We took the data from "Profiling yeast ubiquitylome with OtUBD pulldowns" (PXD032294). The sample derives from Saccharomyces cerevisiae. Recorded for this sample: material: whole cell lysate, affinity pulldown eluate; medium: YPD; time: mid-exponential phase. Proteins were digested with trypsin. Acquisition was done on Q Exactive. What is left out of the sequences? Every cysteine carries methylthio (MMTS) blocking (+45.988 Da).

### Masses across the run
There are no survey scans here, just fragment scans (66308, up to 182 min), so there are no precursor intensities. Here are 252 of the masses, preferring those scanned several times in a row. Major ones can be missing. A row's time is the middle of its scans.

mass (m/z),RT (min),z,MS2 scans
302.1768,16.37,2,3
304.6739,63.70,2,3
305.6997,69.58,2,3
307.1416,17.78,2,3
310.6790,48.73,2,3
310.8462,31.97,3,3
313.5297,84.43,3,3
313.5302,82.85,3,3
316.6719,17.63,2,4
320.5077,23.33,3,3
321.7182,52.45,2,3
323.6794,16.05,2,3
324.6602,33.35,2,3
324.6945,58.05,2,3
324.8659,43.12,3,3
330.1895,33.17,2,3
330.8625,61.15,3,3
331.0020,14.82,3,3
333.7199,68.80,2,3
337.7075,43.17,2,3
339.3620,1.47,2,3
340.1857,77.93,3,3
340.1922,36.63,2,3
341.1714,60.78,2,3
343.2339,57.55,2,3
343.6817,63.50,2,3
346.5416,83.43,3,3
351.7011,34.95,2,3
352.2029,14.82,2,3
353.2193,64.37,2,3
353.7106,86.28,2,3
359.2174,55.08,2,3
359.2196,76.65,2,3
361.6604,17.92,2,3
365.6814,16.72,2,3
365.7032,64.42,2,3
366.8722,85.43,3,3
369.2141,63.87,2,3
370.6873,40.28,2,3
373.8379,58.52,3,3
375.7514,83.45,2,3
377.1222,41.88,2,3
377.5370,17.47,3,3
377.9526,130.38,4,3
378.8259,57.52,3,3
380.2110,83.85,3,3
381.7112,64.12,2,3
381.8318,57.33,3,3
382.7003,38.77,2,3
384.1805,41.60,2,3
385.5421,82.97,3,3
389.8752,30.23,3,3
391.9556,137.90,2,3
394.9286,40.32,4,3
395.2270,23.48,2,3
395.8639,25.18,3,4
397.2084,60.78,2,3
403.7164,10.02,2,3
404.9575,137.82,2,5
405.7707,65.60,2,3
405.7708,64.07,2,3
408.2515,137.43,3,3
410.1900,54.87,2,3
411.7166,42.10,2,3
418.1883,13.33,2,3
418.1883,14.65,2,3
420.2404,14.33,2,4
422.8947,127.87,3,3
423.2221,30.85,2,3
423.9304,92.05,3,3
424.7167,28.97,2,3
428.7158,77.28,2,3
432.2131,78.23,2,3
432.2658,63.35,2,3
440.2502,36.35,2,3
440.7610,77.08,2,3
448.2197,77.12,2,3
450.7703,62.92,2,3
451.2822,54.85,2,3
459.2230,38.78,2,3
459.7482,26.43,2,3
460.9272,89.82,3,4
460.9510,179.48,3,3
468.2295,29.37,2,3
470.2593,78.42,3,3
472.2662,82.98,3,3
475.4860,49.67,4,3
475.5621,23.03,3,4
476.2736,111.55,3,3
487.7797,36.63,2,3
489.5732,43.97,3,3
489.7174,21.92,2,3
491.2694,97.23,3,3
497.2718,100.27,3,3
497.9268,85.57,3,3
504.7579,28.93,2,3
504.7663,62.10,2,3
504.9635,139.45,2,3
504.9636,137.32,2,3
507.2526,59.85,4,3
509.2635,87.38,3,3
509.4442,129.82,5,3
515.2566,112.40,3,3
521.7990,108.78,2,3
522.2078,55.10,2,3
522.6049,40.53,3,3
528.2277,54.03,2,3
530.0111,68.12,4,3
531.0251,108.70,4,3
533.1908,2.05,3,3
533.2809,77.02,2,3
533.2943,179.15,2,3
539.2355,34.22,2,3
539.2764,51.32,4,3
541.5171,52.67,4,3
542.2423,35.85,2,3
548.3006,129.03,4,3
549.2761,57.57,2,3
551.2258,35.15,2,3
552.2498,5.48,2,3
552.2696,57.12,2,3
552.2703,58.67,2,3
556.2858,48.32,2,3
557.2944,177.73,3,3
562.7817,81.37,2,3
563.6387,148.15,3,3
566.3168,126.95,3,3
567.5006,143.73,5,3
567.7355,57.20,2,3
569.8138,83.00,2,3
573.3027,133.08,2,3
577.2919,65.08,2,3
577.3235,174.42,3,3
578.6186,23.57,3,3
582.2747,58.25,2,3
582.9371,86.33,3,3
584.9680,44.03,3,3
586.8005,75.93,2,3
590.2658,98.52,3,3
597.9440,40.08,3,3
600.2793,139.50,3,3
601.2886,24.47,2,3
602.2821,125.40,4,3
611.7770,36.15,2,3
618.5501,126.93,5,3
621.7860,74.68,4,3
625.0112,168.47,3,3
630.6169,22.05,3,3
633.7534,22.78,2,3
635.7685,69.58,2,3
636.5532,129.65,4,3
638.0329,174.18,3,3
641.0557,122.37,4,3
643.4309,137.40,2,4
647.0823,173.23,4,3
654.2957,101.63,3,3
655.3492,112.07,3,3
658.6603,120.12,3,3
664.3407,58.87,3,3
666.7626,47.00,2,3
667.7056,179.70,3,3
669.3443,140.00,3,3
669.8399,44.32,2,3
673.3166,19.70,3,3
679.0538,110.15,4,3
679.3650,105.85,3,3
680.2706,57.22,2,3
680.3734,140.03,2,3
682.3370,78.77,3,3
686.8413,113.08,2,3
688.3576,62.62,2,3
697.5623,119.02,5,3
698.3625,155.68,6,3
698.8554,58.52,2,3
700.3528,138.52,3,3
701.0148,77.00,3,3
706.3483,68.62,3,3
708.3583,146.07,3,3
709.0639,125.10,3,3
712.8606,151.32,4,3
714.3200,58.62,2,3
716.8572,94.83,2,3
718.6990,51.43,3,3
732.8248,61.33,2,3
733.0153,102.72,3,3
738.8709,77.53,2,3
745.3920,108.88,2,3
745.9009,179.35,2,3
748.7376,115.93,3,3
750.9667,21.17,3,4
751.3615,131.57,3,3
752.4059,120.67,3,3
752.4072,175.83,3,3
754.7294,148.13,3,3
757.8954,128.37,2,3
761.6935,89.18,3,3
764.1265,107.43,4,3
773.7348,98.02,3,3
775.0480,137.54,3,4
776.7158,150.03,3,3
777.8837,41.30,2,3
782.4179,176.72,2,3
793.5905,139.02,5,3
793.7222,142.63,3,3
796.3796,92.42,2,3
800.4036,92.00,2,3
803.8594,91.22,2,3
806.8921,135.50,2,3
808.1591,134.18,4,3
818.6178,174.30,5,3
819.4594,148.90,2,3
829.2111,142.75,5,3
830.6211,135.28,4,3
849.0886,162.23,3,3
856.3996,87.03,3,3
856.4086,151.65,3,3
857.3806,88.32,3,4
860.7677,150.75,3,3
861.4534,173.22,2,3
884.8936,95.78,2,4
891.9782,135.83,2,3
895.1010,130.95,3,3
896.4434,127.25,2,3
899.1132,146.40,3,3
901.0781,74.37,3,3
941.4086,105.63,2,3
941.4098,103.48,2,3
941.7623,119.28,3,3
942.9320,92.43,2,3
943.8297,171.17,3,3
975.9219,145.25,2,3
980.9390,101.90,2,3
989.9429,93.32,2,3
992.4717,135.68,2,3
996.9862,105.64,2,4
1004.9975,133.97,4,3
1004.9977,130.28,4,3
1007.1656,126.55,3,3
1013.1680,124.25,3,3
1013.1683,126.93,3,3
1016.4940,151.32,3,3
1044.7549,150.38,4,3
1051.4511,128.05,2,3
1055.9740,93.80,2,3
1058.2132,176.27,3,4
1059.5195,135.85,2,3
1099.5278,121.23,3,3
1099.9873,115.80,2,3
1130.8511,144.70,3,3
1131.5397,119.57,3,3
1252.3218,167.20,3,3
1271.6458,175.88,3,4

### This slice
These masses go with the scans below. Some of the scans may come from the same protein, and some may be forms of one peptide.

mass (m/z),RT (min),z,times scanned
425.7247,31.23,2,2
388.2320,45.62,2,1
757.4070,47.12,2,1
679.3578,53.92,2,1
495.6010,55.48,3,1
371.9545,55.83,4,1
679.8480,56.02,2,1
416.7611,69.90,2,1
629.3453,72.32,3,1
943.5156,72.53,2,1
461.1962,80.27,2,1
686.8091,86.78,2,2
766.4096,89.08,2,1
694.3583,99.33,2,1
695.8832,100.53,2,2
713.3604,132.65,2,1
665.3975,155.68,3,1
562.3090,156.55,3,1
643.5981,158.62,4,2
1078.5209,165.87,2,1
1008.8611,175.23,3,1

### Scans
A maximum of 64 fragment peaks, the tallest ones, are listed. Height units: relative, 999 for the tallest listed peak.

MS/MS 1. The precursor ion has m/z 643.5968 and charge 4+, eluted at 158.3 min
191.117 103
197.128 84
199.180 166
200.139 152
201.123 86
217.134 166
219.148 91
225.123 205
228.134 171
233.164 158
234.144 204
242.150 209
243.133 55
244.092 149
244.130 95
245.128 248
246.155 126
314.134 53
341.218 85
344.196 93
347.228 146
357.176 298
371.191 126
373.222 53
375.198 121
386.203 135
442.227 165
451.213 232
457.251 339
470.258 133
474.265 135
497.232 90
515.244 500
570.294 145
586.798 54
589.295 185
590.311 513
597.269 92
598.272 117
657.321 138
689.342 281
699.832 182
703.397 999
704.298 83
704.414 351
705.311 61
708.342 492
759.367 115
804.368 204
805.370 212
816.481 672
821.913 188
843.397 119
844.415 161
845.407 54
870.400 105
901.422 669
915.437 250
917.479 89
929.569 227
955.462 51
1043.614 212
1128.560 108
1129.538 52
Peak labels: 234.14 y2, 347.23 y3, 590.31 y5, 703.40 y6, 816.48 y7, 929.57 y8, 1043.61 y9, 244.13 b2, 386.20 b4, 515.24 b5, 759.37 b7, 586.80 b11^2, 708.34 b13^2, 821.91 b15^2, 497.23 b5-18, 699.83 b13-17^2, 341.22 internal INL, 357.18 internal ENI, 373.22 internal PFK, 470.26 internal LINE
Candidate peptides:
1. KDAAEPFKIGDENINLLINELSK (prob. 0.99)
Protein: eIF-2-alpha kinase activator GCN1 (GCN1, P33892)

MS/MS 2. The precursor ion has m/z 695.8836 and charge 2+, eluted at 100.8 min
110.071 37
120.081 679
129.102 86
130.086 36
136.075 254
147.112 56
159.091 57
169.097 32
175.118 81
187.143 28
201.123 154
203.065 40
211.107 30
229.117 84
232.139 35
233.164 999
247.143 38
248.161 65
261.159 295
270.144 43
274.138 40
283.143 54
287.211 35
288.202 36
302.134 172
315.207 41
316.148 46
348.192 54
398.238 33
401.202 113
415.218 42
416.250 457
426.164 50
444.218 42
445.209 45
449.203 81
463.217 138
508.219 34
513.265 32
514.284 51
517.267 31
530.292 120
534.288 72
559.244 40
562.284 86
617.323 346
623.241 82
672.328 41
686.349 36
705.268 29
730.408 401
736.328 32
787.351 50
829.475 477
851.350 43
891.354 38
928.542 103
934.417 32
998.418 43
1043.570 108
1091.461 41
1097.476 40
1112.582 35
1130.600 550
Peak labels: 147.11 y1, 248.16 y2, 416.25 y4, 530.29 y5, 617.32 y6, 730.41 y7, 829.48 y8, 928.54 y9, 1043.57 y10, 1130.60 y11, 261.16 b2, 348.19 b3, 463.22 b4, 562.28 b5, 129.10 y1-18, 130.09 y1-17, 398.24 y4-18, 513.27 y5-17, 1112.58 y11-18, 445.21 b4-18, 233.16 a2, 534.29 a5, 169.10 internal PA, 201.12 internal IS, 203.07 internal SD, 270.14 internal PAT, 302.13 internal SDV, 316.15 internal ISD, 401.20 internal SDVV, 415.22 internal ISDV, 120.08 imm(F)
Candidate peptides:
1. FISDVVISNPATK (prob. 0.99)
Protein: eIF-2-alpha kinase activator GCN1 (GCN1, P33892)

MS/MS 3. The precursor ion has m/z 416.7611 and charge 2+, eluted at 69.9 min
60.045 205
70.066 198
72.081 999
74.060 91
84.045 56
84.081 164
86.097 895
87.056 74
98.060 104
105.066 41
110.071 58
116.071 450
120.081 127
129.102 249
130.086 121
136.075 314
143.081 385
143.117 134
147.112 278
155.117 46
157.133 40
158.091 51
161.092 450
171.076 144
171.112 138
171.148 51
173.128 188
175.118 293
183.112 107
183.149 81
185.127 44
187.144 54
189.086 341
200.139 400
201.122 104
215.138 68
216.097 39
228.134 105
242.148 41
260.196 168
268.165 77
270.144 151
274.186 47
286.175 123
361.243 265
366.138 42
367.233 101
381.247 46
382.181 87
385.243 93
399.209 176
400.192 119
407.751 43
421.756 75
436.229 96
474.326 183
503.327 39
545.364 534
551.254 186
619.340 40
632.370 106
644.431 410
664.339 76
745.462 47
Peak labels: 147.11 y1, 260.20 y2, 361.24 y3, 474.33 y4, 545.36 y5, 644.43 y6, 189.09 b2, 129.10 y1-18, 130.09 y1-17, 171.08 b2-18, 270.14 b3-18, 60.05 a1, 161.09 a2, 407.75 parent-18^2, 143.12 internal VA-28, 157.13 internal AI-28, 171.11 internal VA, 173.13 internal TV-28, 183.11 internal TV-18, 185.13 internal AI, 187.14 internal IT-28, 201.12 internal TV, 215.14 internal IT, 268.17 internal AIT-18, 286.18 internal AIT, 385.24 internal TVAI, 72.08 imm(V), 74.06 imm(T), 84.08 imm(K-17), 86.10 imm(L/I)
Candidate peptides:
1. STVAITLK (prob. 0.99)
Protein: eIF-2-alpha kinase activator GCN1 (GCN1, P33892)

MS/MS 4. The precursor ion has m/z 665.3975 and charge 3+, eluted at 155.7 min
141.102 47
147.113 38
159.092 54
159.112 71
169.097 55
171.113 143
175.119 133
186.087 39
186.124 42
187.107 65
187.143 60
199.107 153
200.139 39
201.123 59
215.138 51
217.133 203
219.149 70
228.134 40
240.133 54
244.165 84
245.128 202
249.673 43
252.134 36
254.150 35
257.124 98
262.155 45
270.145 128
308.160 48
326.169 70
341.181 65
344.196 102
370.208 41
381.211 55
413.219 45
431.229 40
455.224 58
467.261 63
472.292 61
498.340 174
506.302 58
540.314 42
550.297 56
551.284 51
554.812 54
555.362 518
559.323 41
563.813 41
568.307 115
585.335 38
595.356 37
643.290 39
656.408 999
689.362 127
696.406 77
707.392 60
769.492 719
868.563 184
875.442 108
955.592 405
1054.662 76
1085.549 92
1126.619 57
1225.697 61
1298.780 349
Peak labels: 175.12 y1, 498.34 y4, 249.67 y4^2, 555.36 y5, 656.41 y6, 769.49 y7, 868.56 y8, 955.59 y9, 1054.66 y10, 1298.78 y12, 199.11 b2, 270.15 b3, 341.18 b4, 455.22 b5, 568.31 b6, 696.41 b7, 1126.62 b11, 563.81 b11^2, 1225.70 b12, 252.13 b3-18, 550.30 b6-18, 551.28 b6-17, 554.81 b11-18^2, 171.11 a2, 540.31 a6, 141.10 internal PA-28, 159.11 internal VS-28, 169.10 internal PA, 186.09 internal AN, 187.11 internal VS, 187.14 internal IT-28, 200.14 internal NL-28, 215.14 internal IT, 217.13 internal PF-28, 228.13 internal NL, 240.13 internal PAA, 245.13 internal PF, 257.12 internal AAN, 344.20 internal PFV, 370.21 internal AANL, 431.23 internal PFVS, 467.26 internal PAANL, 472.29 internal KPFV, 595.36 internal PAANLK
Candidate peptides:
1. TPAANLKPFVSVITGPLIR (prob. 0.99)
Protein: eIF-2-alpha kinase activator GCN1 (GCN1, P33892)

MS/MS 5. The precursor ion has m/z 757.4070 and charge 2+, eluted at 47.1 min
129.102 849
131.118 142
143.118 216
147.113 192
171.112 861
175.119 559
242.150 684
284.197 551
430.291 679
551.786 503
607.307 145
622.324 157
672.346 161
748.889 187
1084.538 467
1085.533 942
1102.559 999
Peak labels: 175.12 y1, 430.29 y3, 1102.56 y10, 551.79 y10^2, 672.35 y12^2, 171.11 b2, 284.20 b3, 1084.54 b11, 1085.53 y10-17, 607.31 y11-17^2, 143.12 a2, 748.89 parent-17^2, 242.15 internal LQ
Candidate peptides:
1. AVLQPASNSTDVRR (prob. 0.90)
Protein: eIF-2-alpha kinase activator GCN1 (GCN1, P33892)

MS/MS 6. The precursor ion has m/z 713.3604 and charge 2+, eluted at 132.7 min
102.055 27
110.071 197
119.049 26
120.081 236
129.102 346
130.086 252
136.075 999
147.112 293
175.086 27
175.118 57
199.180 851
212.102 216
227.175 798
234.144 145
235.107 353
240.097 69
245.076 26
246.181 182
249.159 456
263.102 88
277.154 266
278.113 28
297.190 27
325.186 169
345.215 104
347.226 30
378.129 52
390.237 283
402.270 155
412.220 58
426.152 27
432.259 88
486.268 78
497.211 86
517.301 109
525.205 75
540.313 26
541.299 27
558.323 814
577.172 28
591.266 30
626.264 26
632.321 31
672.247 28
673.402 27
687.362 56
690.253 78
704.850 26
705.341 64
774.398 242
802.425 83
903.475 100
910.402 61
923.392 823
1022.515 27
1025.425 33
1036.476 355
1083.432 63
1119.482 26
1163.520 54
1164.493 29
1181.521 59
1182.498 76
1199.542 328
Peak labels: 147.11 y1, 234.14 y2, 347.23 y3, 558.32 y5, 687.36 y6, 774.40 y7, 923.39 y8, 1036.48 y9, 1199.54 y10, 227.18 b2, 390.24 b3, 129.10 y1-18, 130.09 y1-17, 540.31 y5-18, 541.30 y5-17, 1181.52 y10-18, 591.27 y10-18^2, 199.18 a2, 704.85 parent-17^2, 212.10 internal PN, 249.16 internal LY-28, 277.15 internal LY, 325.19 internal PNI, 412.22 internal PNIS, 426.15 internal YLC, 102.06 imm(E), 136.08 imm(Y)
Candidate peptides:
1. LLYLCSEPNISK (prob. 0.99)
Protein: eIF-2-alpha kinase activator GCN1 (GCN1, P33892)

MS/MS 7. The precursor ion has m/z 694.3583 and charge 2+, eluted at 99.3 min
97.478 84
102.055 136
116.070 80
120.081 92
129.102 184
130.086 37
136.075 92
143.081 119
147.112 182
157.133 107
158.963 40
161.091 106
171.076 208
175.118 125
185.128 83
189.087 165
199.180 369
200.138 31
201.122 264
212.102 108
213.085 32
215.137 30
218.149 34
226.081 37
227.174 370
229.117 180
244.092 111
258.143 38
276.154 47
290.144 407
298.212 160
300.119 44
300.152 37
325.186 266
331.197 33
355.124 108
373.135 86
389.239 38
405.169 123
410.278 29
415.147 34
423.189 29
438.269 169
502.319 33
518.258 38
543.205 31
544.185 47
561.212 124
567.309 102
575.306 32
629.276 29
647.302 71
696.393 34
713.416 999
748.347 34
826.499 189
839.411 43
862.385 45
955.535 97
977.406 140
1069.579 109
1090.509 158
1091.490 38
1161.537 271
Peak labels: 175.12 y1, 290.14 y2, 405.17 y3, 518.26 y4, 647.30 y5, 748.35 y6, 862.39 y7, 977.41 y8, 1090.51 y9, 1161.54 y10, 227.17 b2, 298.21 b3, 423.19 y7-17^2, 199.18 a2, 300.15 internal ALD, 102.06 imm(E)
Candidate peptides:
1. ILALDNTELN[Deamidated]DR (prob. 0.99)
Protein: eIF-2-alpha kinase activator GCN1 (GCN1, P33892)
Likely interfering peptide: STENEIPNLIEK, 2+, precursor 693.86. Ions: 147.11 y1, 189.09 b2, 276.15 y2, 389.24 y3, 502.32 y4, 561.21 b5, 713.42 y6, 826.50 y7, 1069.58 y9

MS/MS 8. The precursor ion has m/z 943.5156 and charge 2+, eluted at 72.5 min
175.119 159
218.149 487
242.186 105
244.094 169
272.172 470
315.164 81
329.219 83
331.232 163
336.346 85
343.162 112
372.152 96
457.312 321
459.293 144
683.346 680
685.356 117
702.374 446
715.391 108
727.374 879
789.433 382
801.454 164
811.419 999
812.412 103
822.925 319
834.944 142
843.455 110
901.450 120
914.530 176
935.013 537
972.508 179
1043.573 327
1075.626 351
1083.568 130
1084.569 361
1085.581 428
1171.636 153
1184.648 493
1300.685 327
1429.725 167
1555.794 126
Peak labels: 218.15 y2, 331.23 y3, 459.29 y4, 702.37 y6, 801.45 y7, 914.53 y8, 1043.57 y9, 1171.64 y10, 1300.69 y11, 1429.73 y12, 822.93 y14^2, 242.19 b2, 329.22 b3, 457.31 b4, 715.39 b6, 843.46 b7, 972.51 b8, 1085.58 b9, 1184.65 b10, 1555.79 b13, 834.94 b14^2, 685.36 y6-17, 935.01 parent-17^2, 244.09 internal NE, 343.16 internal VNE, 372.15 internal NEQ
Candidate peptides:
1. KLSKEEQELVNEQLAK (prob. 0.99)
Protein: eIF-2-alpha kinase activator GCN1 (GCN1, P33892)

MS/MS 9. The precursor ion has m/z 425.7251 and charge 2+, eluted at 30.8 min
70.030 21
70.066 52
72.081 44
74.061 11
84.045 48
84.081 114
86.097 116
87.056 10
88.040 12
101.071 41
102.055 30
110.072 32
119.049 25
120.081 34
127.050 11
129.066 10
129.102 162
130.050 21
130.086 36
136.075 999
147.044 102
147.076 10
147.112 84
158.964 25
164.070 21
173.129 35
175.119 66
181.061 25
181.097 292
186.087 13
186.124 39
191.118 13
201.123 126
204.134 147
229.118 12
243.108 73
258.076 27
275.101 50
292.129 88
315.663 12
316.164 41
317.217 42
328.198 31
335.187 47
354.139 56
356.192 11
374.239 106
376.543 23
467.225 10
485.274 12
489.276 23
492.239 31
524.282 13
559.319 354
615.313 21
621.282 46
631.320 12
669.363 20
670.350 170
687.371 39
Peak labels: 147.11 y1, 204.13 y2, 317.22 y3, 374.24 y4, 559.32 y6, 687.37 y7, 292.13 b2, 129.10 y1-18, 130.09 y1-17, 186.12 y2-18, 485.27 y5-17, 670.35 y7-17, 275.10 b2-17, 186.09 internal QG, 243.11 internal GQG, 356.19 internal GQGL, 84.05 imm(Q-17), 84.08 imm(K-17), 86.10 imm(L/I), 101.07 imm(Q), 136.08 imm(Y)
Candidate peptides:
1. YQGQGLGK (prob. 0.99)
Protein: Glucosamine 6-phosphate N-acetyltransferase (GNA1, P43577)

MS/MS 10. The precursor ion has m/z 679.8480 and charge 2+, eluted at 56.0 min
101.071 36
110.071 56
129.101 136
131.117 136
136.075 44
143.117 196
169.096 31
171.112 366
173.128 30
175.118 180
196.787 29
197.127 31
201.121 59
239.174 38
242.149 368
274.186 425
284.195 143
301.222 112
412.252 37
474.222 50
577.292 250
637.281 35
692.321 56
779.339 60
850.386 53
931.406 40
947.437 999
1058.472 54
Compared with scan 5, this peptide measures about 155.12 Da lighter. The peaks in common include scan 5's b2, b3 and y1. Moved by the same mass, divided by the ion's charge: scan 5's y10 to 947.44 (y9 here), y10^2 to 474.22 (y9^2 here).
Peak labels: 175.12 y1, 274.19 y2, 577.29 y5, 692.32 y6, 850.39 y8, 947.44 y9, 474.22 y9^2, 171.11 b2, 284.20 b3, 412.25 b4, 1058.47 y10-17, 143.12 a2, 169.10 internal PA, 242.15 internal LQ, 101.07 imm(Q)
Candidate peptides:
1. AVLQPASN[Deamidated]STDVR (prob. 0.99)
Protein: eIF-2-alpha kinase activator GCN1 (GCN1, P33892)

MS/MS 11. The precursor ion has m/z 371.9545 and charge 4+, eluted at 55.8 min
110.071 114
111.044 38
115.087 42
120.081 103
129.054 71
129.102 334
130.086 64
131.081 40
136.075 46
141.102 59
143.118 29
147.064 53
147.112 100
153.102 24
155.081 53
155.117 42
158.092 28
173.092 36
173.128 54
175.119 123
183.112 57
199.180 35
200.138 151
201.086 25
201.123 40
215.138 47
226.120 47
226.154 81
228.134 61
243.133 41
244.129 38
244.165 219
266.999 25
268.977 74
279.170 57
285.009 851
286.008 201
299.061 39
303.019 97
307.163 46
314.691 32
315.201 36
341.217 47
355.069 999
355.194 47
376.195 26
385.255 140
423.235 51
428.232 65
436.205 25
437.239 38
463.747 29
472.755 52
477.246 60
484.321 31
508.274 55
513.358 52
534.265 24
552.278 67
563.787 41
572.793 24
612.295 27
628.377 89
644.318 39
Peak labels: 147.11 y1, 244.17 y2, 315.20 y5^2, 437.24 y7^2, 472.76 y8^2, 508.27 y9^2, 572.79 y10^2, 228.13 b2, 341.22 b3, 129.10 y1-18, 130.09 y1-17, 226.15 y2-18, 355.19 y3-18, 428.23 y7-18^2, 463.75 y8-18^2, 563.79 y10-18^2, 200.14 a2
Candidate peptides:
1. NLIEAAEDKKEPK (prob. 0.99)
Protein: eIF-2-alpha kinase activator GCN1 (GCN1, P33892)

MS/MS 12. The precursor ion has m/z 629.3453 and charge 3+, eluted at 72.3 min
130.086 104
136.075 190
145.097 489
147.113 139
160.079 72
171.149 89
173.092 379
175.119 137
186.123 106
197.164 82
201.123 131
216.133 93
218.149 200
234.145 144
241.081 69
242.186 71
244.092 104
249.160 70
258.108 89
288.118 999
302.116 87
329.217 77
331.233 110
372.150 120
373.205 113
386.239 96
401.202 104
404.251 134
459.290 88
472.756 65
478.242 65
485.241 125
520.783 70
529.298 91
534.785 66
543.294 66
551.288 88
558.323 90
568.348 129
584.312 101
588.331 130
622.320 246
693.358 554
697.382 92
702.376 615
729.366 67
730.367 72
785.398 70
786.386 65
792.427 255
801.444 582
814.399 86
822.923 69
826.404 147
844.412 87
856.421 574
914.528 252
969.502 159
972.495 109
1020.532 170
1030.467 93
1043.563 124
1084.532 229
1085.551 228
Same neutral mass as scan 8, in a different charge state and at about the same time. Recurring here: scan 8's y2, y3, y4, y6, y7, y8, y9 and y14^2.
Peak labels: 147.11 y1, 218.15 y2, 331.23 y3, 459.29 y4, 588.33 y5, 702.38 y6, 801.44 y7, 914.53 y8, 1043.56 y9, 822.92 y14^2, 242.19 b2, 329.22 b3, 972.50 b8, 543.29 b9^2, 130.09 y1-17, 201.12 y2-17, 568.35 b5-18, 697.38 b6-18, 478.24 b8-17^2, 534.79 b9-17^2, 584.31 b10-17^2, 372.15 internal NEQ
Candidate peptides:
1. KLSKEEQELVNEQLAK (prob. 0.99)
Protein: eIF-2-alpha kinase activator GCN1 (GCN1, P33892)

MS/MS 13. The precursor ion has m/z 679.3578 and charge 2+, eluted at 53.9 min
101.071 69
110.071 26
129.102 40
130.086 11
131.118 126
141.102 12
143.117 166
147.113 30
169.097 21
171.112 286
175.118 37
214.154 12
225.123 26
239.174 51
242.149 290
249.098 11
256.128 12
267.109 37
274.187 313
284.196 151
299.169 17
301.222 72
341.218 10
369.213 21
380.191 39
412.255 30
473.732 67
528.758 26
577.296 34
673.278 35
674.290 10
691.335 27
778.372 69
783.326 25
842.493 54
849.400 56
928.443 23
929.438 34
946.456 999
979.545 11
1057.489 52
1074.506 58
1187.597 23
Relative to scan 10, the neutral mass is about 0.98 Da lighter. Shared peaks include scan 10's b2, b3, b4, y1, y2 and y5. Moved by the same mass, divided by the ion's charge: that scan's y6 to 691.34, y8 to 849.40, y9 to 946.46, y9^2 to 473.73.
Peak labels: 175.12 y1, 274.19 y2, 577.30 y5, 691.34 y6, 778.37 y7, 849.40 y8, 946.46 y9, 473.73 y9^2, 1074.51 y10, 1187.60 y11, 171.11 b2, 284.20 b3, 412.26 b4, 928.44 y9-18, 929.44 y9-17, 1057.49 y10-17, 528.76 y10-18^2, 143.12 a2, 141.10 internal PA-28, 169.10 internal PA, 214.15 internal LQ-28, 242.15 internal LQ, 256.13 internal PAS, 341.22 internal VLQ, 101.07 imm(Q)
Candidate peptides:
1. AVLQPASNSTDVR (prob. 0.99)
Protein: eIF-2-alpha kinase activator GCN1 (GCN1, P33892)

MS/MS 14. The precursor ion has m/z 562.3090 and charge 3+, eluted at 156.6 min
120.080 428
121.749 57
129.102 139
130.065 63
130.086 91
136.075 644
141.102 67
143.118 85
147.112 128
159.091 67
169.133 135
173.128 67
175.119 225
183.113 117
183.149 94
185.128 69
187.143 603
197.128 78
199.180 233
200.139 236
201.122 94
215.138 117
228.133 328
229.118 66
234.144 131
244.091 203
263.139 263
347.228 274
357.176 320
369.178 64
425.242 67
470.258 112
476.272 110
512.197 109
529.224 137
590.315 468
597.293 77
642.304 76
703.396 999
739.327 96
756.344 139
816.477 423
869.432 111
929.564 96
Against scan 1, the neutral mass is about 886.45 Da lighter. Shared peaks include that scan's y2, y3, y5, y6, y7 and y8.
Peak labels: 147.11 y1, 234.14 y2, 347.23 y3, 476.27 y4, 590.32 y5, 703.40 y6, 816.48 y7, 929.56 y8, 529.22 b5, 642.30 b6, 756.34 b7, 869.43 b8, 129.10 y1-18, 130.09 y1-17, 512.20 b5-17, 739.33 b7-17, 143.12 a2, 173.13 internal LS-28, 183.11 internal LS-18, 200.14 internal NI-28, 201.12 internal LS, 228.13 internal NI, 244.09 internal EN, 357.18 internal ENI, 470.26 internal LINE
Candidate peptides:
1. IGDENINLLINELSK (prob. 0.99)
Protein: eIF-2-alpha kinase activator GCN1 (GCN1, P33892)

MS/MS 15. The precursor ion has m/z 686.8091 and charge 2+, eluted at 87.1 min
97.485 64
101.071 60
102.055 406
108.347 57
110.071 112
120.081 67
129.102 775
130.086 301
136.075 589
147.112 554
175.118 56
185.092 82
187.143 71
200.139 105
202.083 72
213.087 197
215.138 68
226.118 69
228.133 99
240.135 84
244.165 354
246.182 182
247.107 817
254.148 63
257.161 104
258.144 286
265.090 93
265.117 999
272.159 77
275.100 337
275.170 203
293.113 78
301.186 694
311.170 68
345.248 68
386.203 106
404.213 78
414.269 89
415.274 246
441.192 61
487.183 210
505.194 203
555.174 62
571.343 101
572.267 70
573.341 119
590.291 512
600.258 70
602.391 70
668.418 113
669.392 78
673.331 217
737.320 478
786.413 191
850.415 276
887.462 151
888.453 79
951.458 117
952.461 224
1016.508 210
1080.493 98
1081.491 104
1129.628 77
Peak labels: 147.11 y1, 275.17 y2, 404.21 y3, 590.29 y4, 737.32 y5, 850.42 y6, 951.46 y7, 1080.49 y8, 293.11 b2, 129.10 y1-18, 130.09 y1-17, 257.16 y2-18, 258.14 y2-17, 386.20 y3-18, 673.33 y5-64, 786.41 y6-64, 887.46 y7-64, 275.10 b2-18, 505.19 b4-18, 102.06 a1, 265.12 a2, 187.14 internal TL-28, 215.14 internal TL, 101.07 imm(Q), 136.08 imm(Y), 1081.49 y8 M+1
Candidate peptides:
1. EYETLM[Oxidation]WEQK (prob. 0.99)
Protein: eIF-2-alpha kinase activator GCN1 (GCN1, P33892)

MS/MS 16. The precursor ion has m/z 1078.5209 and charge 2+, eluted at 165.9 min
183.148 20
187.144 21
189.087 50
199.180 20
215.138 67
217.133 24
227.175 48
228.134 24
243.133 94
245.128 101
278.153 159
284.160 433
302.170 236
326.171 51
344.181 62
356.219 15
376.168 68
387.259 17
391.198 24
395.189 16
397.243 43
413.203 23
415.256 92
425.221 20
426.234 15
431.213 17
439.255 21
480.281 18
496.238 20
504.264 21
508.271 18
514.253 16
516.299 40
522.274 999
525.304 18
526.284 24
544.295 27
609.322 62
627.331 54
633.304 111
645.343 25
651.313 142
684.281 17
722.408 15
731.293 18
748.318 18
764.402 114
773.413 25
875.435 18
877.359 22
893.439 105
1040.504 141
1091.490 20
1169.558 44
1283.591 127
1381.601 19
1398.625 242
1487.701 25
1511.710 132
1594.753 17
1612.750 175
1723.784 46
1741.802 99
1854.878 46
Peak labels: 278.15 y2, 425.22 y3, 522.27 y4, 651.31 y5, 764.40 y6, 893.44 y7, 1040.50 y8, 1169.56 y9, 1283.59 y10, 1398.63 y11, 1511.71 y12, 1612.75 y13, 1741.80 y14, 1854.88 y15, 189.09 b2, 302.17 b3, 415.26 b4, 544.30 b5, 645.34 b6, 504.26 y4-18, 633.30 y5-18, 875.44 y7-18, 1381.60 y11-17, 1594.75 y13-18, 1723.78 y14-18, 284.16 b3-18, 397.24 b4-18, 526.28 b5-18, 627.33 b6-18, 1487.70 b13-18, 387.26 a4, 516.30 a5, 187.14 internal TI-28, 199.18 internal IL-28, 215.14 internal TI, 217.13 internal PF-28, 227.18 internal IL, 243.13 internal LE, 245.13 internal PF, 326.17 internal LET-18, 344.18 internal LET, 356.22 internal ILE, 376.17 internal PFM
Candidate peptides:
1. STILETLDNEFELEPFMK (prob. 0.90)
Protein: eIF-2-alpha kinase activator GCN1 (GCN1, P33892)

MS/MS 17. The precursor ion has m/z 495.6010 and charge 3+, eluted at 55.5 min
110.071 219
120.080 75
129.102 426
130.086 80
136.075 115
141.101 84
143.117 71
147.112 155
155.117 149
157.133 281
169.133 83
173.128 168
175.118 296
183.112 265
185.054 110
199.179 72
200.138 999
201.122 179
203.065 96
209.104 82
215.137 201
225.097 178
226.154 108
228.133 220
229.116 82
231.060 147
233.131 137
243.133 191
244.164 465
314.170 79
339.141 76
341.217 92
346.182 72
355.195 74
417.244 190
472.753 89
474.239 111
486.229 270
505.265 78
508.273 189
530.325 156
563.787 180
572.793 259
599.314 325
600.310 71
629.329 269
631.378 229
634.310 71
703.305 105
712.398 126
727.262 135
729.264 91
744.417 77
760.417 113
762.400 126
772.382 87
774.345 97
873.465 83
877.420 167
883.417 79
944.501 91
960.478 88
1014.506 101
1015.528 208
Same neutral mass as scan 11, in a different charge state and at about the same time. Recurring here: scan 11's b2, b3, y1, y2, y8^2, y9^2 and y10^2.
Peak labels: 147.11 y1, 244.16 y2, 744.42 y6, 873.47 y7, 944.50 y8, 472.75 y8^2, 1015.53 y9, 508.27 y9^2, 572.79 y10^2, 629.33 y11^2, 228.13 b2, 341.22 b3, 129.10 y1-18, 130.09 y1-17, 226.15 y2-18, 355.20 y3-18, 563.79 y10-18^2, 200.14 a2, 314.17 internal IEA
Candidate peptides:
1. NLIEAAEDKKEPK (prob. 0.99)
Protein: eIF-2-alpha kinase activator GCN1 (GCN1, P33892)

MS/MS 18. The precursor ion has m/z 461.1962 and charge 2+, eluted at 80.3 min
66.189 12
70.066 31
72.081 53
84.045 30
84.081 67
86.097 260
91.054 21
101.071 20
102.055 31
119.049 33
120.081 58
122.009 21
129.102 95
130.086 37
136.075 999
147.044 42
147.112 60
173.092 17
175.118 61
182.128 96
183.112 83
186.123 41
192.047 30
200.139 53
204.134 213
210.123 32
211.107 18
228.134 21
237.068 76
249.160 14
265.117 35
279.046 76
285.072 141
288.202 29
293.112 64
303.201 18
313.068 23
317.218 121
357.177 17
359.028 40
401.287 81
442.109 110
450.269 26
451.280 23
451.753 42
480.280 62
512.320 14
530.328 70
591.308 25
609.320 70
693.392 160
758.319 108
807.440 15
Peak labels: 147.11 y1, 204.13 y2, 317.22 y3, 480.28 y4, 609.32 y5, 758.32 y6, 313.07 b2, 442.11 b3, 129.10 y1-18, 130.09 y1-17, 186.12 y2-18, 591.31 y5-18, 285.07 a2, 265.12 internal EY-28, 279.05 internal CE, 293.11 internal EY, 84.05 imm(E-18), 84.08 imm(K-17), 86.10 imm(L/I), 102.06 imm(E), 136.08 imm(Y)
Candidate peptides:
1. YCEYLGK (prob. 0.99)
Protein: eIF-2-alpha kinase activator GCN1 (GCN1, P33892)

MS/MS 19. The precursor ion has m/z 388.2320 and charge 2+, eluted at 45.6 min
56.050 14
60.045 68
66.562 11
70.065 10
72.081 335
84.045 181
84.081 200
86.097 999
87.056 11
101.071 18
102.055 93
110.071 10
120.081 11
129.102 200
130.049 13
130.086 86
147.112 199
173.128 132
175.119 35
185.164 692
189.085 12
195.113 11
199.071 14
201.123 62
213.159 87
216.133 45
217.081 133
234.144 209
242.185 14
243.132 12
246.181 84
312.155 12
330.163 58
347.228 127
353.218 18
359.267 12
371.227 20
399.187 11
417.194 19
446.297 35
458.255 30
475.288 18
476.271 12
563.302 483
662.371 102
Peak labels: 147.11 y1, 234.14 y2, 347.23 y3, 476.27 y4, 563.30 y5, 662.37 y6, 213.16 b2, 129.10 y1-18, 130.09 y1-17, 216.13 y2-18, 458.26 y4-18, 185.16 a2, 173.13 internal LS-28, 189.09 internal SE-28, 199.07 internal SE-18, 201.12 internal LS, 217.08 internal SE, 243.13 internal EL, 312.16 internal SEL-18, 330.16 internal SEL, 417.19 internal SELS, 60.05 imm(S), 72.08 imm(V), 84.05 imm(E-18), 84.08 imm(K-17), 86.10 imm(L/I), 102.06 imm(E)
Candidate peptides:
1. LVSELSK (prob. 0.98)
Protein: eIF-2-alpha kinase activator GCN1 (GCN1, P33892)

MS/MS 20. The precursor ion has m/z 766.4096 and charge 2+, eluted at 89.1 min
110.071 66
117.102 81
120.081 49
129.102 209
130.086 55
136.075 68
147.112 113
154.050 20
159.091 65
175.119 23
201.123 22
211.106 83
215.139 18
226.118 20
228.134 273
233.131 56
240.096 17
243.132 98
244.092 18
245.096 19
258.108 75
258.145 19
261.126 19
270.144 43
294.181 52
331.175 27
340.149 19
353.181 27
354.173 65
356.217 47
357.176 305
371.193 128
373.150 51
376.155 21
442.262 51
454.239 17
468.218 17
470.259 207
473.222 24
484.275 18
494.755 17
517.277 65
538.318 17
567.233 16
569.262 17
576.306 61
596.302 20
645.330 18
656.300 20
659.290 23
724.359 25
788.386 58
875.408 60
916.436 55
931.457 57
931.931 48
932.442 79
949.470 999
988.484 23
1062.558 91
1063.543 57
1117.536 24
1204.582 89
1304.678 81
Peak labels: 147.11 y1, 294.18 y2, 596.30 y5, 724.36 y6, 949.47 y8, 1062.56 y9, 1304.68 y11, 228.13 b2, 357.18 b3, 470.26 b4, 129.10 y1-18, 130.09 y1-17, 354.17 y6-17^2, 931.46 y8-18, 932.44 y8-17, 211.11 b2-17, 340.15 b3-17, 442.26 a4, 215.14 internal EL-28, 226.12 internal PQ, 240.10 internal QE-18, 243.13 internal EL, 258.11 internal QE, 353.18 internal QEL-18, 356.22 internal ELI, 371.19 internal QEL, 468.22 internal PQQN, 484.28 internal QELI, 656.30 internal PQQNTS, 120.08 imm(F)
Candidate peptides:
1. VQELIPQQNTSFK (prob. 0.99)
Protein: eIF-2-alpha kinase activator GCN1 (GCN1, P33892)

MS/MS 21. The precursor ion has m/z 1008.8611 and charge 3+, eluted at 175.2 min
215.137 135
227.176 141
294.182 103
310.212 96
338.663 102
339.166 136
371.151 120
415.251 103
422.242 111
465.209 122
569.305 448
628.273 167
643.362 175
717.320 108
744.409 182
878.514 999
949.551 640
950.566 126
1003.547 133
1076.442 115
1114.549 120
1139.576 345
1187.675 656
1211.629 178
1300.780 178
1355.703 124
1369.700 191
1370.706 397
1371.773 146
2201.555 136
Peak labels: 294.18 y2, 422.24 y3, 569.31 y4, 878.51 y7, 949.55 y8, 1211.63 y10, 1369.70 y12, 227.18 b2, 415.25 b4, 643.36 b6, 744.41 b7, 1114.55 b11, 1355.70 b13, 215.14 internal TL, 310.21 internal PLV, 1370.71 y12 M+1
Candidate peptides:
1. LLSTLDTPSADIQQAVSACIAPLVFQFK picked at isotope +2 (prob. 0.90)
Protein: eIF-2-alpha kinase activator GCN1 (GCN1, P33892)

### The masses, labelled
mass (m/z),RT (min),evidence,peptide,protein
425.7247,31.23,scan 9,YQGQGLGK,GNA1
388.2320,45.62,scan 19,LVSELSK,GCN1
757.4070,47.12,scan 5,AVLQPASNSTDVRR,GCN1
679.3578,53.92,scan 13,AVLQPASNSTDVR,GCN1
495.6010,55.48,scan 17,NLIEAAEDKKEPK,GCN1
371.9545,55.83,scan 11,NLIEAAEDKKEPK,GCN1
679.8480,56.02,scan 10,AVLQPASN[Deamidated]STDVR,GCN1
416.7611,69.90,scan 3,STVAITLK,GCN1
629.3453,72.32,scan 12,KLSKEEQELVNEQLAK,GCN1
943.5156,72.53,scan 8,KLSKEEQELVNEQLAK,GCN1
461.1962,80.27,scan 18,YCEYLGK,GCN1
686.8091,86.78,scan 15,EYETLM[Oxidation]WEQK,GCN1
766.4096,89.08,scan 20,VQELIPQQNTSFK,GCN1
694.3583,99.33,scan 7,ILALDNTELN[Deamidated]DR,GCN1
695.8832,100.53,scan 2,FISDVVISNPATK,GCN1
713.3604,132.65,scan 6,LLYLCSEPNISK,GCN1
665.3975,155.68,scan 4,TPAANLKPFVSVITGPLIR,GCN1
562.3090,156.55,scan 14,IGDENINLLINELSK,GCN1
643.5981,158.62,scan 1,KDAAEPFKIGDENINLLINELSK,GCN1
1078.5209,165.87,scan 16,STILETLDNEFELEPFMK,GCN1
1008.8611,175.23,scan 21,LLSTLDTPSADIQQAVSACIAPLVFQFK picked at isotope +2,GCN1

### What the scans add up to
- Scans 1, 2, 3, 4, 5, 6, 7, 8, 10, 11, 12, 13, 14, 15, 16, 17, 18, 19, 20 and 21: 17 peptides of eIF-2-alpha kinase activator GCN1 (GCN1, P33892). These scans cover residues 91-103, 251-257, 524-535, 599-611, 766-775, 787-802, 823-829, 849-860, 1052-1069, 1185-1192, 1293-1320, 1371-1383, 2241-2259 and 2495-2531 of its 2672 residues.